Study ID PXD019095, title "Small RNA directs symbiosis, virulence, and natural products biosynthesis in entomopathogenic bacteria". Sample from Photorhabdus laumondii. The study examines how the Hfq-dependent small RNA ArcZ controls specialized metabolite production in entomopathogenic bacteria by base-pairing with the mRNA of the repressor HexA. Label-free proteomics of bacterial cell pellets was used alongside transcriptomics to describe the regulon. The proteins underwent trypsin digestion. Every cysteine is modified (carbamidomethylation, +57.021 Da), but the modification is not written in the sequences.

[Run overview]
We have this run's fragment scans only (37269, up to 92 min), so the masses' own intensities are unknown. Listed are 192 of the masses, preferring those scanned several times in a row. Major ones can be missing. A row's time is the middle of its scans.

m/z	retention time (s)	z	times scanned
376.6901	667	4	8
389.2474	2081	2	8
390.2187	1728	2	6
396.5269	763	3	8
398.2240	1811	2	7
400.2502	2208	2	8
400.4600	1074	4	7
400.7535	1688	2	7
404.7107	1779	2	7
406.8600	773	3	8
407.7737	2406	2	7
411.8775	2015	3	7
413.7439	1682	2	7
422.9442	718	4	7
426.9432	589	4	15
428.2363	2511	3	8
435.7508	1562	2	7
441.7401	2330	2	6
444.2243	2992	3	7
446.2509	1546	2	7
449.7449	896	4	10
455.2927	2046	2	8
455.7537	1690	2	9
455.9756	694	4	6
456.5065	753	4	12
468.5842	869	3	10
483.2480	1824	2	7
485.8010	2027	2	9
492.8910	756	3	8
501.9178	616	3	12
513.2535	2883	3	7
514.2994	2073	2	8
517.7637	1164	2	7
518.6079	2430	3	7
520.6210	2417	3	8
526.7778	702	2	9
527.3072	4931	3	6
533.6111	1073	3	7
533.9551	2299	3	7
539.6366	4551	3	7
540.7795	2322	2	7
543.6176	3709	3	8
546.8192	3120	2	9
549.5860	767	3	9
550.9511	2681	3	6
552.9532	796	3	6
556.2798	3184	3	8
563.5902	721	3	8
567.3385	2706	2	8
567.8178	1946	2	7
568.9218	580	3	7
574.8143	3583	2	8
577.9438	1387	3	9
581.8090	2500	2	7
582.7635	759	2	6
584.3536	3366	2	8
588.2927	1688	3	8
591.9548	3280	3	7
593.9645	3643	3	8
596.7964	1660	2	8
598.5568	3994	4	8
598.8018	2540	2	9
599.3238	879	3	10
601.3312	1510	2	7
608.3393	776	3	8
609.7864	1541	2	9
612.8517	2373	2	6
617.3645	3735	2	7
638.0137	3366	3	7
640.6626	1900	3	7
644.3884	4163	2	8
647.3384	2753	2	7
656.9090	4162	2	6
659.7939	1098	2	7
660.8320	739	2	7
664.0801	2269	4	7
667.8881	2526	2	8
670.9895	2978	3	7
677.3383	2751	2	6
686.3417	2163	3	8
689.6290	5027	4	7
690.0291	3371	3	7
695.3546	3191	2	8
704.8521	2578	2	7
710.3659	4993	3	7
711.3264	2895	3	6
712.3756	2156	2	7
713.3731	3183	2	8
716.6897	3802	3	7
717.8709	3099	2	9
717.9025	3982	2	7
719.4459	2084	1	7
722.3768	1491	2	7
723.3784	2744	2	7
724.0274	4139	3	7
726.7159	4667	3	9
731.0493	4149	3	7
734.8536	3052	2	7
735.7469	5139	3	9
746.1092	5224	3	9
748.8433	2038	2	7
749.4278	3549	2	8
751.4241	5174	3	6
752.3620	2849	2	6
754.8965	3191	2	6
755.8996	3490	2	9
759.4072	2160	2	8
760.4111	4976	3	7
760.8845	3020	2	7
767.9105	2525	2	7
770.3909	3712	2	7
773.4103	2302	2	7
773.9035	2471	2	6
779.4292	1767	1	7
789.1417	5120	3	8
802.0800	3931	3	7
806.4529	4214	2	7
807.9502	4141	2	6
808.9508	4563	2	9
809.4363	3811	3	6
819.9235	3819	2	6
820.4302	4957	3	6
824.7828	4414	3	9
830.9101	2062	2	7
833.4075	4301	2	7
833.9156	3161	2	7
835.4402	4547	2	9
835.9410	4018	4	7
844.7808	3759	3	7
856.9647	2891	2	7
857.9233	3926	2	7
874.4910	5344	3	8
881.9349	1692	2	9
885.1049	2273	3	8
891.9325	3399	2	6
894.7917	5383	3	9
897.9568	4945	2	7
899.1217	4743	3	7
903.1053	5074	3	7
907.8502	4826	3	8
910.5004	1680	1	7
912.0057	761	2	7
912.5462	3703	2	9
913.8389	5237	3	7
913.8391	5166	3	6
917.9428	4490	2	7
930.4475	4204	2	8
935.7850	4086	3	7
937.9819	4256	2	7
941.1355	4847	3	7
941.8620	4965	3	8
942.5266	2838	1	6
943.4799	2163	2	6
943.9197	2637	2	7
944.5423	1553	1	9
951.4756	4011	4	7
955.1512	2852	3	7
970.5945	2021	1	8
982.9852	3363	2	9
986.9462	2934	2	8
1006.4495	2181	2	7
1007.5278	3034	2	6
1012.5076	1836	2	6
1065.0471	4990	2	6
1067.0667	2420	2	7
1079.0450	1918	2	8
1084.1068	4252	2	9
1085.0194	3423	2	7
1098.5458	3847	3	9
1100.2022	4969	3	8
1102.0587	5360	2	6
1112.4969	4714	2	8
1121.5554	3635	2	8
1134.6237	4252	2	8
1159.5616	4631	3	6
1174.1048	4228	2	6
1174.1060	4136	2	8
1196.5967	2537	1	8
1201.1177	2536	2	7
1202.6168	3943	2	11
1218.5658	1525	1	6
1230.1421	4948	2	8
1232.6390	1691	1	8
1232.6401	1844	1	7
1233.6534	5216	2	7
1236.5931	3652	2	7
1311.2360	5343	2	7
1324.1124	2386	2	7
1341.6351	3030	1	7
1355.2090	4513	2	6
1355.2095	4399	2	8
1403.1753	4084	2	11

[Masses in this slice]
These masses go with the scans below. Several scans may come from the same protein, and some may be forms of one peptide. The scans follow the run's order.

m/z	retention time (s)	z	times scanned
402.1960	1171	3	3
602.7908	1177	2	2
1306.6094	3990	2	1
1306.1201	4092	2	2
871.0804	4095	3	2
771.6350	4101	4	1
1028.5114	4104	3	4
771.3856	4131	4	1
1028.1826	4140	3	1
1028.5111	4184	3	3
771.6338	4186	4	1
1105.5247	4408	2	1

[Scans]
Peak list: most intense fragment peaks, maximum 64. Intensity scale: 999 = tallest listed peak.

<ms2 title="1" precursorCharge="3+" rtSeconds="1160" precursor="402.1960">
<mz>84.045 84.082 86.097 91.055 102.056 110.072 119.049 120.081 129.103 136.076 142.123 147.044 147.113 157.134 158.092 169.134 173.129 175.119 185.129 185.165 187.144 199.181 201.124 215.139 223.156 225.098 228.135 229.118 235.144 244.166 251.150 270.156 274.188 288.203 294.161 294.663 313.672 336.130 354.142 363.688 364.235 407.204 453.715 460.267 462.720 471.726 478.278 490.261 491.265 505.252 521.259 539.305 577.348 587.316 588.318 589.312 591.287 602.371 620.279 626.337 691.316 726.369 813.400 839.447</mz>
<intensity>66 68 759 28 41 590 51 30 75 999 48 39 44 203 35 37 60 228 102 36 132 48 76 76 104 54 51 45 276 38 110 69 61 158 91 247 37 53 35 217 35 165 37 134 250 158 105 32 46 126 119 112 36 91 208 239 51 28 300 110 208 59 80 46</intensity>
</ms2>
Possible sequences:
  YVESHEWVR [99%]
Peak identities: 84.045: imm. E-H2O | 102.056: imm. E | 110.072: imm. H | 136.076: imm. Y | 158.092: y1-NH3 | 175.119: y1 | 201.124: int. VE-CO | 225.098: int. SH | 229.118: int. VE | 235.144: a2 | 274.188: y2 | 336.130: int. ESH-H2O | 354.142: int. ESH | 363.688: y5²⁺ | 407.204: y6²⁺ | 460.267: y3 | 462.720: y7-H2O²⁺ | 471.726: y7²⁺ | 521.259: y8²⁺ | 589.312: y4 | 726.369: y5 | 813.400: y6

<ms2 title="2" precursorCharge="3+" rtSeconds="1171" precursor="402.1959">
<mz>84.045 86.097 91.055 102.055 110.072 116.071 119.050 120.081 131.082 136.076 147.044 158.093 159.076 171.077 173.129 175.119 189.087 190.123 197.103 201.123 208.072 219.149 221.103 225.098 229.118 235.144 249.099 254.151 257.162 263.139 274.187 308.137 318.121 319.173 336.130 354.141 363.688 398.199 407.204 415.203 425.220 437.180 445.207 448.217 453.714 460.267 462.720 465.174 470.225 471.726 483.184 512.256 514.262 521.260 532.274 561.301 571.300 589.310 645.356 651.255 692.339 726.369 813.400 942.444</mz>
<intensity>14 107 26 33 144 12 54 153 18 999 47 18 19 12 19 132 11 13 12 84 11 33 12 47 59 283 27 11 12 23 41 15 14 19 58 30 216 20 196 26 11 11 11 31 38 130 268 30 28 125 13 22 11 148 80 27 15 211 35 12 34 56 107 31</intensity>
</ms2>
Same precursor as scan 1 and at about the same time. Shared peaks include that scan's y3, y4, y5, y5²⁺, y6, y6²⁺, y7²⁺ and y8²⁺.
Possible sequences:
  YVESHEWVR [99%]
Peak identities: 84.045: imm. E-H2O | 102.055: imm. E | 110.072: imm. H | 136.076: imm. Y | 158.093: y1-NH3 | 175.119: y1 | 197.103: int. SH-CO | 201.123: int. VE-CO | 225.098: int. SH | 229.118: int. VE | 235.144: a2 | 257.162: y2-NH3 | 263.139: b2 | 274.187: y2 | 336.130: int. ESH-H2O | 354.141: int. ESH | 363.688: y5²⁺ | 398.199: y6-H2O²⁺ | 407.204: y6²⁺ | 415.203: int. EWV | 460.267: y3 | 462.720: y7-H2O²⁺ | 471.726: y7²⁺ | 483.184: int. ESHE | 512.256: y8-H2O²⁺ | 521.260: y8²⁺ | 571.300: y4-H2O | 589.310: y4 | 726.369: y5 | 813.400: y6 | 942.444: y7

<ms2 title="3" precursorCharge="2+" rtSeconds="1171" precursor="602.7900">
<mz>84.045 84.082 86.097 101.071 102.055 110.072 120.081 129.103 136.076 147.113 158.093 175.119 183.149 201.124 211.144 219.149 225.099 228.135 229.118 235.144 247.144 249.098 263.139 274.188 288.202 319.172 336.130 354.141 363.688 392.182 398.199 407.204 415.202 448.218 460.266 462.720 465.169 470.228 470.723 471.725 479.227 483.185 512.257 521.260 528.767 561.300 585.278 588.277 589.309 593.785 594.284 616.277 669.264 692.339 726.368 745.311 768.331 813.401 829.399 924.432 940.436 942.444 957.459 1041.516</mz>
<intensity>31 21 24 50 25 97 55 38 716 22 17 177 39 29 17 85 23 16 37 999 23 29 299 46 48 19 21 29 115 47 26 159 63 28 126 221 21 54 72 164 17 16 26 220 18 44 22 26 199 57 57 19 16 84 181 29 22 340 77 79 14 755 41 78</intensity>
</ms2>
The same neutral mass as scan 2, in a different charge state and at about the same time. Shared peaks include scan 2's y4, y5, y5²⁺, y6, y6²⁺, y7, y7²⁺ and y8²⁺.
Possible sequences:
  YVESHEWVR [99%]
Peak identities: 84.045: imm. E-H2O | 102.055: imm. E | 110.072: imm. H | 136.076: imm. Y | 158.093: y1-NH3 | 175.119: y1 | 201.124: int. VE-CO | 225.099: int. SH | 229.118: int. VE | 235.144: a2 | 263.139: b2 | 274.188: y2 | 336.130: int. ESH-H2O | 354.141: int. ESH | 363.688: y5²⁺ | 392.182: b3 | 398.199: y6-H2O²⁺ | 407.204: y6²⁺ | 415.202: int. EWV | 460.266: y3 | 462.720: y7-H2O²⁺ | 471.725: y7²⁺ | 483.185: int. ESHE | 512.257: y8-H2O²⁺ | 521.260: y8²⁺ | 588.277: a5 | 589.309: y4 | 593.785: precursor-H2O²⁺ | 594.284: precursor-NH3²⁺ | 616.277: b5 | 726.368: y5 | 745.311: b6 | 813.401: y6 | 924.432: y7-H2O | 942.444: y7 | 1041.516: y8

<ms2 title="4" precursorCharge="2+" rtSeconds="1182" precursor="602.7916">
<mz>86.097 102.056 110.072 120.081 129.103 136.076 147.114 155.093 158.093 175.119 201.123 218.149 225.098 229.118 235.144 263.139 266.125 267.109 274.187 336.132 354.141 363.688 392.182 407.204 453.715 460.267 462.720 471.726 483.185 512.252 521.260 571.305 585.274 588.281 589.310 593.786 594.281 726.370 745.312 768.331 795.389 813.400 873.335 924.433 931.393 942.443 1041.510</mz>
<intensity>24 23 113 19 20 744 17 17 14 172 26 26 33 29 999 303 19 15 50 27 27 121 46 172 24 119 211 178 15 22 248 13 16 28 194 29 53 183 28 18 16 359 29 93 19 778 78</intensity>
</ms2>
Same neutral mass as scan 1, in a different charge state and at about the same time. Shared peaks include scan 1's y3, y4, y5, y5²⁺, y6, y6²⁺, y7²⁺ and y8²⁺.
Possible sequences:
  YVESHEWVR [99%]
Peak identities: 102.056: imm. E | 110.072: imm. H | 136.076: imm. Y | 158.093: y1-NH3 | 175.119: y1 | 201.123: int. VE-CO | 225.098: int. SH | 229.118: int. VE | 235.144: a2 | 263.139: b2 | 267.109: int. HE | 274.187: y2 | 336.132: int. ESH-H2O | 354.141: int. ESH | 363.688: y5²⁺ | 392.182: b3 | 407.204: y6²⁺ | 460.267: y3 | 462.720: y7-H2O²⁺ | 471.726: y7²⁺ | 483.185: int. ESHE | 512.252: y8-H2O²⁺ | 521.260: y8²⁺ | 571.305: y4-H2O | 589.310: y4 | 593.786: precursor-H2O²⁺ | 594.281: precursor-NH3²⁺ | 726.370: y5 | 745.312: b6 | 795.389: y6-H2O | 813.400: y6 | 924.433: y7-H2O | 931.393: b7 | 942.443: y7 | 1041.510: y8

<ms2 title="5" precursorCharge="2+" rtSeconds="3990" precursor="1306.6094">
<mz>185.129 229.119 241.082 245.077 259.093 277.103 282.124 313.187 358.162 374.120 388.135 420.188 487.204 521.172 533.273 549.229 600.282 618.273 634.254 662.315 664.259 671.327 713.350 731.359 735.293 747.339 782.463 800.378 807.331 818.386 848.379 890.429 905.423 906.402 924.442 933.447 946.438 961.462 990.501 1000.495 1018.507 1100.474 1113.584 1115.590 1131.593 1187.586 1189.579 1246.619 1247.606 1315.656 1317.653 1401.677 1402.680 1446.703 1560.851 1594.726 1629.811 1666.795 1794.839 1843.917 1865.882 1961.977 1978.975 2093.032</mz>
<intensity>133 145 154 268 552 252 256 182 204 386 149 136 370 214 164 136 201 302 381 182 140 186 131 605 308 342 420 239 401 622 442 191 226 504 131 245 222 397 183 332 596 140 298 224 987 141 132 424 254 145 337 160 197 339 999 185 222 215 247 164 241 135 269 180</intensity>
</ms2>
Possible sequences:
  ASDKSELSSLLN[Deamidated]AEGYQALLDEEE [99%]
Peak identities: 185.129: int. AL | 229.119: int. LN[Deamidated] | 245.077: int. DE | 259.093: y2-H2O | 277.103: y2 | 313.187: int. QAL | 358.162: int. LDE | 374.120: int. DEE | 388.135: y3-H2O | 420.188: int. GYQA | 487.204: int. LDEE | 521.172: y4 | 618.273: b6 | 634.254: y5 | 713.350: b7-H2O | 731.359: b7 | 747.339: y6 | 800.378: b8-H2O | 818.386: b8 | 905.423: b9 | 924.442: b18-H2O²⁺ | 933.447: b18²⁺ | 946.438: y8 | 990.501: a10 | 1000.495: b10-H2O | 1018.507: b10 | 1113.584: b11-H2O | 1131.593: b11 | 1246.619: b12 | 1247.606: b12 iso1 | 1317.653: b13 | 1446.703: b14 | 1594.726: y14 | 1666.795: b16 | 1794.839: b17 | 1865.882: b18 | 1978.975: b19

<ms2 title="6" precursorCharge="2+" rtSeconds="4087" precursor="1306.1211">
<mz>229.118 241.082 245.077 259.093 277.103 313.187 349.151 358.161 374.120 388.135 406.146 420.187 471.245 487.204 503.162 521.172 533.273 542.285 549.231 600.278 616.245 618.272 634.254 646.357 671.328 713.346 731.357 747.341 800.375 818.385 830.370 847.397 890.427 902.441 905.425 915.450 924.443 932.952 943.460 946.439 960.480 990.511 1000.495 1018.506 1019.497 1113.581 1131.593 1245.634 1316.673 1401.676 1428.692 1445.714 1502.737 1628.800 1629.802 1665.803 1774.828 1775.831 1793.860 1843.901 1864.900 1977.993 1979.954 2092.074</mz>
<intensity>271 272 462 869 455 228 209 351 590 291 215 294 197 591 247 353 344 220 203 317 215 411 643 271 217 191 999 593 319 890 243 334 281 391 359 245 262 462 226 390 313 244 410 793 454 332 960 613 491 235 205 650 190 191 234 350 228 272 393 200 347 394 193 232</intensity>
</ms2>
Compared with scan 5, the neutral mass is about 0.98 Da lighter. Recurring here: that scan's b9, b10, b11, y2, y4, y5, y6 and y8. Moved by the same mass: scan 5's b12 to 1245.634, b13 to 1316.673, b14 to 1445.714, b16 to 1665.803, b17 to 1793.860.
Possible sequences:
  ASDKSELSSLLNAEGYQALLDEEE [99%]
Peak identities: 229.118: int. LD | 245.077: int. DE | 259.093: y2-H2O | 277.103: y2 | 313.187: int. QAL | 349.151: int. GYQ | 358.161: int. LDE | 374.120: int. DEE | 388.135: y3-H2O | 406.146: y3 | 420.187: int. GYQA | 471.245: int. LLDE | 487.204: int. LDEE | 503.162: y4-H2O | 521.172: y4 | 616.245: y5-H2O | 618.272: b6 | 634.254: y5 | 713.346: b7-H2O | 731.357: b7 | 747.341: y6 | 800.375: b8-H2O | 818.385: b8 | 905.425: b9 | 924.443: b18-NH3²⁺ | 932.952: b18²⁺ | 946.439: y8 | 990.511: a10 | 1000.495: b10-H2O | 1018.506: b10 | 1019.497: b10 iso1 | 1113.581: b11-H2O | 1131.593: b11 | 1245.634: b12 | 1316.673: b13 | 1428.692: b14-NH3 | 1445.714: b14 | 1502.737: b15 | 1665.803: b16 | 1775.831: b17-H2O | 1793.860: b17 | 1864.900: b18 | 1977.993: b19

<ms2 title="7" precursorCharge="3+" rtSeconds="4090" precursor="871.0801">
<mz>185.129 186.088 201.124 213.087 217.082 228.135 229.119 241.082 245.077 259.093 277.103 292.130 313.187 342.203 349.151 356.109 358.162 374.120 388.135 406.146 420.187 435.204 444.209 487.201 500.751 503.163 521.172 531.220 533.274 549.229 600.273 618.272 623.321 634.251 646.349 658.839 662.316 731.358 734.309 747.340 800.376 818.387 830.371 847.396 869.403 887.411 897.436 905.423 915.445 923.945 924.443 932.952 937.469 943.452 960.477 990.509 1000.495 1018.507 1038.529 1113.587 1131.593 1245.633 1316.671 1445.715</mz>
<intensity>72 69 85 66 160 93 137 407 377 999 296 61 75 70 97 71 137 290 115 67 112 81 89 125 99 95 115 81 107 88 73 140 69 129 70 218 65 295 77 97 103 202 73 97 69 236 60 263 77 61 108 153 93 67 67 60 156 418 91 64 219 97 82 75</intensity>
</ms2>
The same neutral mass as scan 6, in a different charge state and at about the same time. Shared peaks include scan 6's b13, b14, b18²⁺, y2, y3, y4, y5 and y6.
Possible sequences:
  ASDKSELSSLLNAEGYQALLDEEE [99%]
Peak identities: 185.129: int. AL | 186.088: int. NA | 201.124: int. LS | 217.082: int. SE | 228.135: int. LN | 229.119: int. LD | 245.077: int. DE | 259.093: y2-H2O | 277.103: y2 | 292.130: int. YQ | 313.187: int. QAL | 342.203: int. LLD | 349.151: int. GYQ | 356.109: int. DEE-H2O | 358.162: int. LDE | 374.120: int. DEE | 388.135: y3-H2O | 406.146: y3 | 420.187: int. GYQA | 444.209: b9-H2O²⁺ | 487.201: int. LDEE | 500.751: b10-H2O²⁺ | 503.163: y4-H2O | 521.172: y4 | 618.272: b6 | 623.321: b12²⁺ | 634.251: y5 | 658.839: b13²⁺ | 731.358: b7 | 747.340: y6 | 800.376: b8-H2O | 818.387: b8 | 847.396: y23³⁺ | 887.411: b9-H2O | 897.436: b17²⁺ | 905.423: b9 | 923.945: b18-H2O²⁺ | 924.443: b18-NH3²⁺ | 932.952: b18²⁺ | 990.509: a10 | 1000.495: b10-H2O | 1018.507: b10 | 1113.587: b11-H2O | 1131.593: b11 | 1245.633: b12 | 1316.671: b13 | 1445.715: b14

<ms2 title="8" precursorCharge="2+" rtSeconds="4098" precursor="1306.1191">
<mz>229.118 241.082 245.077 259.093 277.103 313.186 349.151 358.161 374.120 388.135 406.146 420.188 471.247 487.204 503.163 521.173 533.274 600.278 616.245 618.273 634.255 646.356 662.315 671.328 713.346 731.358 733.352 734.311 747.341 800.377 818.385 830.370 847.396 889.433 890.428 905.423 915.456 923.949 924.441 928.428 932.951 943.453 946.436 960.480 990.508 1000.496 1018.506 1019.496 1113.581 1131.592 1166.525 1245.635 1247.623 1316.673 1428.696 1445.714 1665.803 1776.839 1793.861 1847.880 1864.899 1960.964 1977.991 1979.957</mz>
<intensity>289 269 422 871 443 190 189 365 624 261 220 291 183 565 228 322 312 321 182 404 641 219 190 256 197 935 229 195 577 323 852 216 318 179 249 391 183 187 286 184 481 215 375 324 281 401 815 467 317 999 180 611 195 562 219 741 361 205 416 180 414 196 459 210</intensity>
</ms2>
The same precursor as scan 6 and at about the same time. Recurring here: that scan's b18²⁺, b19, y2, y3, y4, y5, y6 and y8.
Possible sequences:
  ASDKSELSSLLNAEGYQALLDEEE [99%]
Peak identities: 229.118: int. LD | 245.077: int. DE | 259.093: y2-H2O | 277.103: y2 | 313.186: int. QAL | 349.151: int. GYQ | 358.161: int. LDE | 374.120: int. DEE | 388.135: y3-H2O | 406.146: y3 | 420.188: int. GYQA | 471.247: int. LLDE | 487.204: int. LDEE | 503.163: y4-H2O | 521.173: y4 | 616.245: y5-H2O | 618.273: b6 | 634.255: y5 | 713.346: b7-H2O | 731.358: b7 | 747.341: y6 | 800.377: b8-H2O | 818.385: b8 | 905.423: b9 | 923.949: b18-H2O²⁺ | 924.441: b18-NH3²⁺ | 928.428: y8-H2O | 932.951: b18²⁺ | 946.436: y8 | 990.508: a10 | 1000.496: b10-H2O | 1018.506: b10 | 1019.496: b10 iso1 | 1113.581: b11-H2O | 1131.592: b11 | 1166.525: y10 | 1245.635: b12 | 1316.673: b13 | 1428.696: b14-NH3 | 1445.714: b14 | 1665.803: b16 | 1776.839: b17-NH3 | 1793.861: b17 | 1847.880: b18-NH3 | 1864.899: b18 | 1960.964: b19-NH3 | 1977.991: b19

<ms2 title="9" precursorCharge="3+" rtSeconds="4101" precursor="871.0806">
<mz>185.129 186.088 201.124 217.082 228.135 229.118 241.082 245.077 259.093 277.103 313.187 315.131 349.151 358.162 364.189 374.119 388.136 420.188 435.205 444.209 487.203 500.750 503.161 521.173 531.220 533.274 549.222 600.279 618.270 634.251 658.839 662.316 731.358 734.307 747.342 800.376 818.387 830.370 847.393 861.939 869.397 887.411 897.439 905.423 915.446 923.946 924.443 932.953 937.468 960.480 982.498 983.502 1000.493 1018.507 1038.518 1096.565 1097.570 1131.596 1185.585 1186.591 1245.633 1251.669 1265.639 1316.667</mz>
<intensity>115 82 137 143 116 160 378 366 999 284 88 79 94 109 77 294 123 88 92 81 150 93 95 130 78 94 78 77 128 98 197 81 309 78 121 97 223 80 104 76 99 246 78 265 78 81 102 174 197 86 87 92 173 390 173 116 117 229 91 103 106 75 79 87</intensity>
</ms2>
Same precursor as scan 7 and at about the same time. Shared peaks include that scan's b13²⁺, b17²⁺, b18²⁺, y2, y4, y5, y6 and y23³⁺.
Possible sequences:
  ASDKSELSSLLNAEGYQALLDEEE [99%]
Peak identities: 185.129: int. AL | 186.088: int. NA | 201.124: int. LS | 217.082: int. SE | 228.135: int. LN | 229.118: int. LD | 245.077: int. DE | 259.093: y2-H2O | 277.103: y2 | 313.187: int. QAL | 315.131: int. NAE | 349.151: int. GYQ | 358.162: int. LDE | 374.119: int. DEE | 388.136: y3-H2O | 420.188: int. GYQA | 444.209: b9-H2O²⁺ | 487.203: int. LDEE | 500.750: b10-H2O²⁺ | 503.161: y4-H2O | 521.173: y4 | 618.270: b6 | 634.251: y5 | 658.839: b13²⁺ | 731.358: b7 | 747.342: y6 | 800.376: b8-H2O | 818.387: b8 | 847.393: y23³⁺ | 887.411: b9-H2O | 897.439: b17²⁺ | 905.423: b9 | 923.946: b18-H2O²⁺ | 924.443: b18-NH3²⁺ | 932.953: b18²⁺ | 1000.493: b10-H2O | 1018.507: b10 | 1131.596: b11 | 1245.633: b12 | 1316.667: b13

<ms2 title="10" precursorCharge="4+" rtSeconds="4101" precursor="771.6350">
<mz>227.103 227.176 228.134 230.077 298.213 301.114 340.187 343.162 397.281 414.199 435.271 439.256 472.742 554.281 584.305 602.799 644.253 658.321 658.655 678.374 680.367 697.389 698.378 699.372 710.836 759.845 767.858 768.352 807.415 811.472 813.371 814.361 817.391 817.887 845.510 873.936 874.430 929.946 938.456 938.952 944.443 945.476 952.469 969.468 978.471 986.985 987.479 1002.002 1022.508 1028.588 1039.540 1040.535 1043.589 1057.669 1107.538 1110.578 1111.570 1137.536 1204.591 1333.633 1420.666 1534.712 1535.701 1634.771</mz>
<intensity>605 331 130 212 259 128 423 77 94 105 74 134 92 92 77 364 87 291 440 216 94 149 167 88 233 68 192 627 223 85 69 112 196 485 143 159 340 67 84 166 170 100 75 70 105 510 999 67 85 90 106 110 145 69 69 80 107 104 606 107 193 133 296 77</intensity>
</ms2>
Possible sequences:
  IIAVNDALNDAPELVN[Deamidated]SEPYHEGWLFR [55%]
  IIAVN[Deamidated]DALNDAPELVNSEPYHEGWLFR [20%]
  IIAVNDALN[Deamidated]DAPELVNSEPYHEGWLFR [20%]
The site of the modification is ambiguous.
Peak identities for the first candidate: 227.103: int. PE | 227.176: b2 | 228.134: int. LN | 230.077: int. ND | 298.213: b3 | 301.114: int. NDA | 340.187: int. PEL | 343.162: int. LND | 397.281: b4 | 414.199: int. NDAL | 435.271: y3 | 439.256: int. PELV | 472.742: y7²⁺ | 554.281: int. PELVN[Deamidated] | 602.799: y9²⁺ | 658.321: y10-H2O²⁺ | 658.655: y16³⁺ | 678.374: y5 | 680.367: b7-NH3 | 697.389: b7 | 710.836: y11²⁺ | 768.352: y12²⁺ | 807.415: y6 | 817.887: y13²⁺ | 874.430: y14²⁺ | 929.946: y15-H2O²⁺ | 938.952: y15²⁺ | 978.471: y16-H2O²⁺ | 987.479: y16²⁺ | 1022.508: b10-NH3 | 1039.540: b10 | 1040.535: b10 iso1 | 1107.538: y8 | 1110.578: b11 | 1111.570: b11 iso1 | 1137.536: y19²⁺ | 1204.591: y9 | 1333.633: y10 | 1420.666: y11 | 1535.701: y12 | 1634.771: y13

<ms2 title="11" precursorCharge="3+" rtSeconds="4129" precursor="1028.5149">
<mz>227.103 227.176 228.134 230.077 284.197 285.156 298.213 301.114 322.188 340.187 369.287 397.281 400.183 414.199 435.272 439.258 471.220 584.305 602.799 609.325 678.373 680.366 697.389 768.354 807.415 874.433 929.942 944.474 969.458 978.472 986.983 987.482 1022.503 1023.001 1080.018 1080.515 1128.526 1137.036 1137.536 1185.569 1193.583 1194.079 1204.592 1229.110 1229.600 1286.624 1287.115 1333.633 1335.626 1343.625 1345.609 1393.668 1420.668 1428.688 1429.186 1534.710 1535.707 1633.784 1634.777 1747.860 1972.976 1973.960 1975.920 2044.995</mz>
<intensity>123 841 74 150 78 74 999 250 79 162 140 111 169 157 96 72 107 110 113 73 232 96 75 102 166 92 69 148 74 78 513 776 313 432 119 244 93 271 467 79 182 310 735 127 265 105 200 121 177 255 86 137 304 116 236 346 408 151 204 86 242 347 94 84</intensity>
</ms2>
Possible sequences:
  IIAVNDALNDAPELVN[Deamidated]SEPYHEGWLFR [98%]
Peak identities: 227.103: int. PE | 227.176: b2 | 228.134: int. LN | 230.077: int. ND | 284.197: int. IAV | 285.156: int. AVN | 298.213: b3 | 301.114: int. NDA | 322.188: y2 | 340.187: int. PEL | 369.287: a4 | 397.281: b4 | 400.183: int. AVND | 414.199: int. NDAL | 435.272: y3 | 439.258: int. PELV | 602.799: y9²⁺ | 609.325: b6-NH3 | 678.373: y5 | 680.366: b7-NH3 | 697.389: b7 | 768.354: y12²⁺ | 807.415: y6 | 874.433: y14²⁺ | 929.942: y15-H2O²⁺ | 944.474: y7 | 978.472: y16-H2O²⁺ | 987.482: y16²⁺ | 1022.503: precursor-H2O³⁺ | 1023.001: y17²⁺ | 1080.515: y18²⁺ | 1128.526: y19-H2O²⁺ | 1137.536: y19²⁺ | 1185.569: y20-NH3²⁺ | 1194.079: y20²⁺ | 1204.592: y9 | 1229.600: y21²⁺ | 1287.115: y22²⁺ | 1333.633: y10 | 1335.626: y23-NH3²⁺ | 1393.668: y24²⁺ | 1420.668: y11 | 1429.186: y25²⁺ | 1535.707: y12 | 1634.777: y13 | 1747.860: y14 | 1973.960: y16 | 2044.995: y17

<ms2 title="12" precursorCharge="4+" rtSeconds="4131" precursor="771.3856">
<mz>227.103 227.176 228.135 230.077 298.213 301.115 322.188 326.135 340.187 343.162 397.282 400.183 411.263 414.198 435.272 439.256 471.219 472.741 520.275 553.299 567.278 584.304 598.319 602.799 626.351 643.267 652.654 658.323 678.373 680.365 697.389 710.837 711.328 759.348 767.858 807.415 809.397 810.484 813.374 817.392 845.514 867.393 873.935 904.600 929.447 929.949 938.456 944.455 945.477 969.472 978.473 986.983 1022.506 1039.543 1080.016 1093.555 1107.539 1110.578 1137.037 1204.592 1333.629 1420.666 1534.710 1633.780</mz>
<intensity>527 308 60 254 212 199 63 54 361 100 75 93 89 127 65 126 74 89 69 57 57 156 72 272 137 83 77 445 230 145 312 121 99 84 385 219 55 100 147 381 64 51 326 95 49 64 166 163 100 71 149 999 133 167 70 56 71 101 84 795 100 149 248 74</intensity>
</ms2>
Relative to scan 11, the neutral mass is about 1.01 Da lighter. Shared peaks include that scan's y2, y3, y5, y6, y9, y9²⁺, y10 and y11. Moved by the same mass, divided by the ion's charge: that scan's y12 to 1534.710, y12²⁺ to 767.858, y13 to 1633.780, y14²⁺ to 873.935, y16²⁺ to 986.983.
Possible sequences:
  IIAVNDALNDAPELVNSEPYHEGWLFR [99%]
Peak identities: 227.103: int. PE | 227.176: b2 | 228.135: int. LN | 230.077: int. ND | 298.213: b3 | 301.115: int. NDA | 322.188: y2 | 340.187: int. PEL | 343.162: int. LND | 397.282: b4 | 400.183: int. AVND | 414.198: int. NDAL | 435.272: y3 | 439.256: int. PELV | 472.741: y7²⁺ | 553.299: int. PELVN | 602.799: y9²⁺ | 626.351: b6 | 658.323: y16³⁺ | 678.373: y5 | 680.365: b7-NH3 | 697.389: b7 | 710.837: y11²⁺ | 711.328: y11²⁺ iso1 | 759.348: y12-NH3²⁺ | 767.858: y12²⁺ | 807.415: y6 | 817.392: y13²⁺ | 873.935: y14²⁺ | 929.447: y15-H2O²⁺ | 929.949: y15-NH3²⁺ | 938.456: y15²⁺ | 978.473: y16-NH3²⁺ | 986.983: y16²⁺ | 1022.506: y17²⁺ | 1039.543: b10 | 1080.016: y18²⁺ | 1093.555: b11-NH3 | 1107.539: y8 | 1110.578: b11 | 1137.037: y19²⁺ | 1204.592: y9 | 1333.629: y10 | 1420.666: y11 | 1534.710: y12 | 1633.780: y13

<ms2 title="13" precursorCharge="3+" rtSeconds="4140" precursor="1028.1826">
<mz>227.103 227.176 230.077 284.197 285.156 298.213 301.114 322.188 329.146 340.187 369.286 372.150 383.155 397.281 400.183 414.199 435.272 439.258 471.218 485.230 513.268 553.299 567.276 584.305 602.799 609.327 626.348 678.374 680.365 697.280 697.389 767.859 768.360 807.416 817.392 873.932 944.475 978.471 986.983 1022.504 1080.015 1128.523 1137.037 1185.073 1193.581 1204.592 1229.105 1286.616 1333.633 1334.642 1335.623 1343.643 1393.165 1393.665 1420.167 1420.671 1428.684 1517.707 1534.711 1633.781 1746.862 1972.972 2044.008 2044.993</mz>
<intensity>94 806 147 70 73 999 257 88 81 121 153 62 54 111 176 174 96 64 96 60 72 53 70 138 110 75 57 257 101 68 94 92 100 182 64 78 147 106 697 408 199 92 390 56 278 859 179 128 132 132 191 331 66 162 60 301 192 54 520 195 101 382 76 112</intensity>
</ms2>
Same neutral mass as scan 12, in a different charge state and at about the same time. The peaks in common include that scan's y12²⁺, y13, y13²⁺, y14²⁺, y16²⁺, y17²⁺, y18²⁺ and y19²⁺.
Possible sequences:
  IIAVNDALNDAPELVNSEPYHEGWLFR [99%]
Peak identities: 227.103: int. PE | 227.176: b2 | 230.077: int. ND | 284.197: int. IAV | 285.156: int. AVN | 298.213: b3 | 301.114: int. NDA | 322.188: y2 | 329.146: int. VND | 340.187: int. PEL | 369.286: a4 | 397.281: b4 | 400.183: int. AVND | 414.199: int. NDAL | 435.272: y3 | 439.258: int. PELV | 553.299: int. PELVN | 602.799: y9²⁺ | 609.327: b6-NH3 | 626.348: b6 | 678.374: y5 | 680.365: b7-NH3 | 697.389: b7 | 767.859: y12²⁺ | 768.360: y12²⁺ iso1 | 807.416: y6 | 817.392: y13²⁺ | 873.932: y14²⁺ | 944.475: y7 | 978.471: y16-NH3²⁺ | 986.983: y16²⁺ | 1022.504: y17²⁺ | 1080.015: y18²⁺ | 1128.523: y19-NH3²⁺ | 1137.037: y19²⁺ | 1185.073: y20-NH3²⁺ | 1193.581: y20²⁺ | 1204.592: y9 | 1229.105: y21²⁺ | 1286.616: y22²⁺ | 1333.633: y10 | 1334.642: y10 iso1 | 1343.643: y23²⁺ | 1393.165: y24²⁺ | 1393.665: y24²⁺ iso1 | 1420.167: y25-NH3²⁺ | 1420.671: y11 | 1428.684: y25²⁺ | 1534.711: y12 | 1633.781: y13 | 1746.862: y14 | 1972.972: y16 | 2044.008: y17 | 2044.993: y17 iso1

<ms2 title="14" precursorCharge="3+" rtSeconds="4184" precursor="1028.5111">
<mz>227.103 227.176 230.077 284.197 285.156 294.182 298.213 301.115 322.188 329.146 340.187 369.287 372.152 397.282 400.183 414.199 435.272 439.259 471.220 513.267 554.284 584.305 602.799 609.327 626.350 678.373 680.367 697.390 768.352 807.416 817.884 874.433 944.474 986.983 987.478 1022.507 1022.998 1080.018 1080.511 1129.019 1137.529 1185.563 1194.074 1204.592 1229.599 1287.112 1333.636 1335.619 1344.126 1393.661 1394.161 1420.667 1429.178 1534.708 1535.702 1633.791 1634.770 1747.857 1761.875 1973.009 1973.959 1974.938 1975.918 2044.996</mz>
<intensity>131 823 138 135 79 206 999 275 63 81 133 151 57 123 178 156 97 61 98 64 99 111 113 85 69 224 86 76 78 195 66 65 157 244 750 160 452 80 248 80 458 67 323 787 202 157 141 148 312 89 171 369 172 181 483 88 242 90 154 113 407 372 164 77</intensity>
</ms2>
Same precursor as scan 11. Shared peaks include scan 11's y17²⁺, y18²⁺, y19²⁺, y20²⁺, y21²⁺, y22²⁺, y24²⁺ and y25²⁺.
Possible sequences:
  IIAVNDALNDAPELVN[Deamidated]SEPYHEGWLFR [90%]
Peak identities: 227.103: int. PE | 227.176: b2 | 230.077: int. ND | 284.197: int. IAV | 285.156: int. AVN | 298.213: b3 | 301.115: int. NDA | 322.188: y2 | 329.146: int. VND | 340.187: int. PEL | 369.287: a4 | 397.282: b4 | 400.183: int. AVND | 414.199: int. NDAL | 435.272: y3 | 439.259: int. PELV | 554.284: int. PELVN[Deamidated] | 602.799: y9²⁺ | 609.327: b6-NH3 | 626.350: b6 | 678.373: y5 | 680.367: b7-NH3 | 697.390: b7 | 768.352: y12²⁺ | 807.416: y6 | 817.884: y13²⁺ | 874.433: y14²⁺ | 944.474: y7 | 987.478: y16²⁺ | 1022.507: precursor-H2O³⁺ | 1022.998: y17²⁺ | 1080.511: y18²⁺ | 1129.019: y19-NH3²⁺ | 1137.529: y19²⁺ | 1185.563: y20-NH3²⁺ | 1194.074: y20²⁺ | 1204.592: y9 | 1229.599: y21²⁺ | 1287.112: y22²⁺ | 1333.636: y10 | 1335.619: y23-NH3²⁺ | 1344.126: y23²⁺ | 1393.661: y24²⁺ | 1394.161: y24²⁺ iso1 | 1420.667: y11 | 1429.178: y25²⁺ | 1535.702: y12 | 1634.770: y13 | 1747.857: y14 | 1973.959: y16 | 1974.938: y16 iso1 | 1975.918: y16 iso2 | 2044.996: y17

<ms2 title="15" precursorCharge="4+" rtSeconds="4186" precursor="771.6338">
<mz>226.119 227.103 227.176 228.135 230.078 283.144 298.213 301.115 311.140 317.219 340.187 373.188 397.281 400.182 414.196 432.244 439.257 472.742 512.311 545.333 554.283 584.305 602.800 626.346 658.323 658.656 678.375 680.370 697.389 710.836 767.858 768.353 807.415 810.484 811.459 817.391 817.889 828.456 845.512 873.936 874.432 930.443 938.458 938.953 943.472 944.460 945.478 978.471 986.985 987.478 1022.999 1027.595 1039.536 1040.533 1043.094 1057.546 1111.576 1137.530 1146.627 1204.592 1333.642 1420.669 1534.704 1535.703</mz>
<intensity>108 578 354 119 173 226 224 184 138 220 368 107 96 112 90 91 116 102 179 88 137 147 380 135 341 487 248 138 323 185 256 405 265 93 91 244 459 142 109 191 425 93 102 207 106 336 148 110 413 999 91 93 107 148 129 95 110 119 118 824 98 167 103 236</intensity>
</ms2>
The same neutral mass as scan 14, at another charge and at about the same time. Shared peaks include that scan's y11, y12, y12²⁺, y13²⁺, y14²⁺, y16²⁺, y17²⁺ and y19²⁺.
Possible sequences:
  IIAVNDALNDAPELVN[Deamidated]SEPYHEGWLFR [65%]
  IIAVNDALN[Deamidated]DAPELVNSEPYHEGWLFR [25%]
Peak identities for the first candidate: 227.103: int. PE | 227.176: b2 | 228.135: int. LN | 230.078: int. ND | 298.213: b3 | 301.115: int. NDA | 340.187: int. PEL | 397.281: b4 | 400.182: int. AVND | 414.196: int. NDAL | 439.257: int. PELV | 472.742: y7²⁺ | 554.283: y8²⁺ | 602.800: y9²⁺ | 626.346: b6 | 658.323: y10-H2O²⁺ | 658.656: y16³⁺ | 678.375: y5 | 680.370: b7-NH3 | 697.389: b7 | 710.836: y11²⁺ | 768.353: y12²⁺ | 807.415: y6 | 810.484: b8 | 817.889: y13²⁺ | 874.432: y14²⁺ | 930.443: y15-NH3²⁺ | 938.953: y15²⁺ | 944.460: y7 | 945.478: y7 iso1 | 978.471: y16-H2O²⁺ | 987.478: y16²⁺ | 1022.999: y17²⁺ | 1039.536: b10 | 1137.530: y19²⁺ | 1204.592: y9 | 1333.642: y10 | 1420.669: y11 | 1535.703: y12

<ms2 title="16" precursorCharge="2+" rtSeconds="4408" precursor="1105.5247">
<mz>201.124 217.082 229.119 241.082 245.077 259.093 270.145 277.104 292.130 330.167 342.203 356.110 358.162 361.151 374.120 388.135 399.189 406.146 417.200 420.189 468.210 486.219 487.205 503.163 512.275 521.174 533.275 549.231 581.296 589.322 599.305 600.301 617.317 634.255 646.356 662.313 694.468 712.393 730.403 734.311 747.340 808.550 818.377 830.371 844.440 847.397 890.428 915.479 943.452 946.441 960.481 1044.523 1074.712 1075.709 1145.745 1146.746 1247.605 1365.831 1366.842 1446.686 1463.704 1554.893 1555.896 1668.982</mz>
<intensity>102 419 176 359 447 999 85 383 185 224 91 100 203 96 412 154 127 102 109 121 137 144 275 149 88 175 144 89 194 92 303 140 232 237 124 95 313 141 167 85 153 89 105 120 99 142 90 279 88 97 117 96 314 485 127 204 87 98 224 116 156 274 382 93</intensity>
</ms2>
Compared with scan 7, this peptide measures about 401.18 Da lighter. The peaks in common include scan 7's y2, y3, y4, y5 and y6. Moved by the same mass: scan 7's b6 to 217.082 (b2 here), b7 to 330.167 (b3 here), b8 to 417.200 (b4 here), b10 to 617.317 (b6 here), b11 to 730.403 (b7 here).
Possible sequences:
  SELSSLLNAEGYQALLDEEE [99%]
Peak identities: 201.124: int. LS | 217.082: b2 | 229.119: int. LD | 245.077: int. DE | 259.093: y2-H2O | 277.104: y2 | 330.167: b3 | 342.203: int. LLD | 356.110: int. DEE-H2O | 358.162: int. LDE | 374.120: int. DEE | 388.135: y3-H2O | 399.189: b4-H2O | 406.146: y3 | 417.200: b4 | 420.189: int. GYQA | 486.219: b5-H2O | 487.205: int. LDEE | 503.163: y4-H2O | 521.174: y4 | 589.322: a6 | 599.305: b6-H2O | 600.301: b6-H2O iso1 | 617.317: b6 | 634.255: y5 | 712.393: b7-H2O | 730.403: b7 | 747.340: y6 | 818.377: y7 | 844.440: b8 | 915.479: b9 | 946.441: y8 | 1044.523: b10 | 1446.686: b14-NH3 | 1463.704: b14
Looks chimeric with: YQSYIGMGYAPAVLPPVILR, 2+, precursor 1104.60. Ions: 292.130: b2 | 694.468: y6 | 1074.712: y10 | 1145.745: y11 | 1365.831: y13

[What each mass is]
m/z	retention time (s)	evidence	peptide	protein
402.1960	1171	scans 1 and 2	YVESHEWVR	gcvH
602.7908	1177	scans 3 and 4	YVESHEWVR	gcvH
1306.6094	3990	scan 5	ASDKSELSSLLN[Deamidated]AEGYQALLDEEE	gcvH
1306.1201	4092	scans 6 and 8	ASDKSELSSLLNAEGYQALLDEEE	gcvH
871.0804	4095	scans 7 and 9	ASDKSELSSLLNAEGYQALLDEEE	gcvH
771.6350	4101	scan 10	IIAVNDALNDAPELVN[Deamidated]SEPYHEGWLFR (site uncertain)	gcvH
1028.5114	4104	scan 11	IIAVNDALNDAPELVN[Deamidated]SEPYHEGWLFR	gcvH
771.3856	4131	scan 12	IIAVNDALNDAPELVNSEPYHEGWLFR	gcvH
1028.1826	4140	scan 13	IIAVNDALNDAPELVNSEPYHEGWLFR	gcvH
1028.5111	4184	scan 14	IIAVNDALNDAPELVN[Deamidated]SEPYHEGWLFR	gcvH
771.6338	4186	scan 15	IIAVNDALNDAPELVN[Deamidated]SEPYHEGWLFR (uncertain)	gcvH
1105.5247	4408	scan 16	SELSSLLNAEGYQALLDEEE	gcvH

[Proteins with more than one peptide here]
- Scans 1, 2, 3, 4, 5, 6, 7, 8, 9, 10, 11, 12, 13, 14, 15 and 16: 4 peptides of Glycine cleavage system H protein (gcvH, Q7N198). These scans cover residues 10-18, 78-104 and 107-130 of its 130 residues.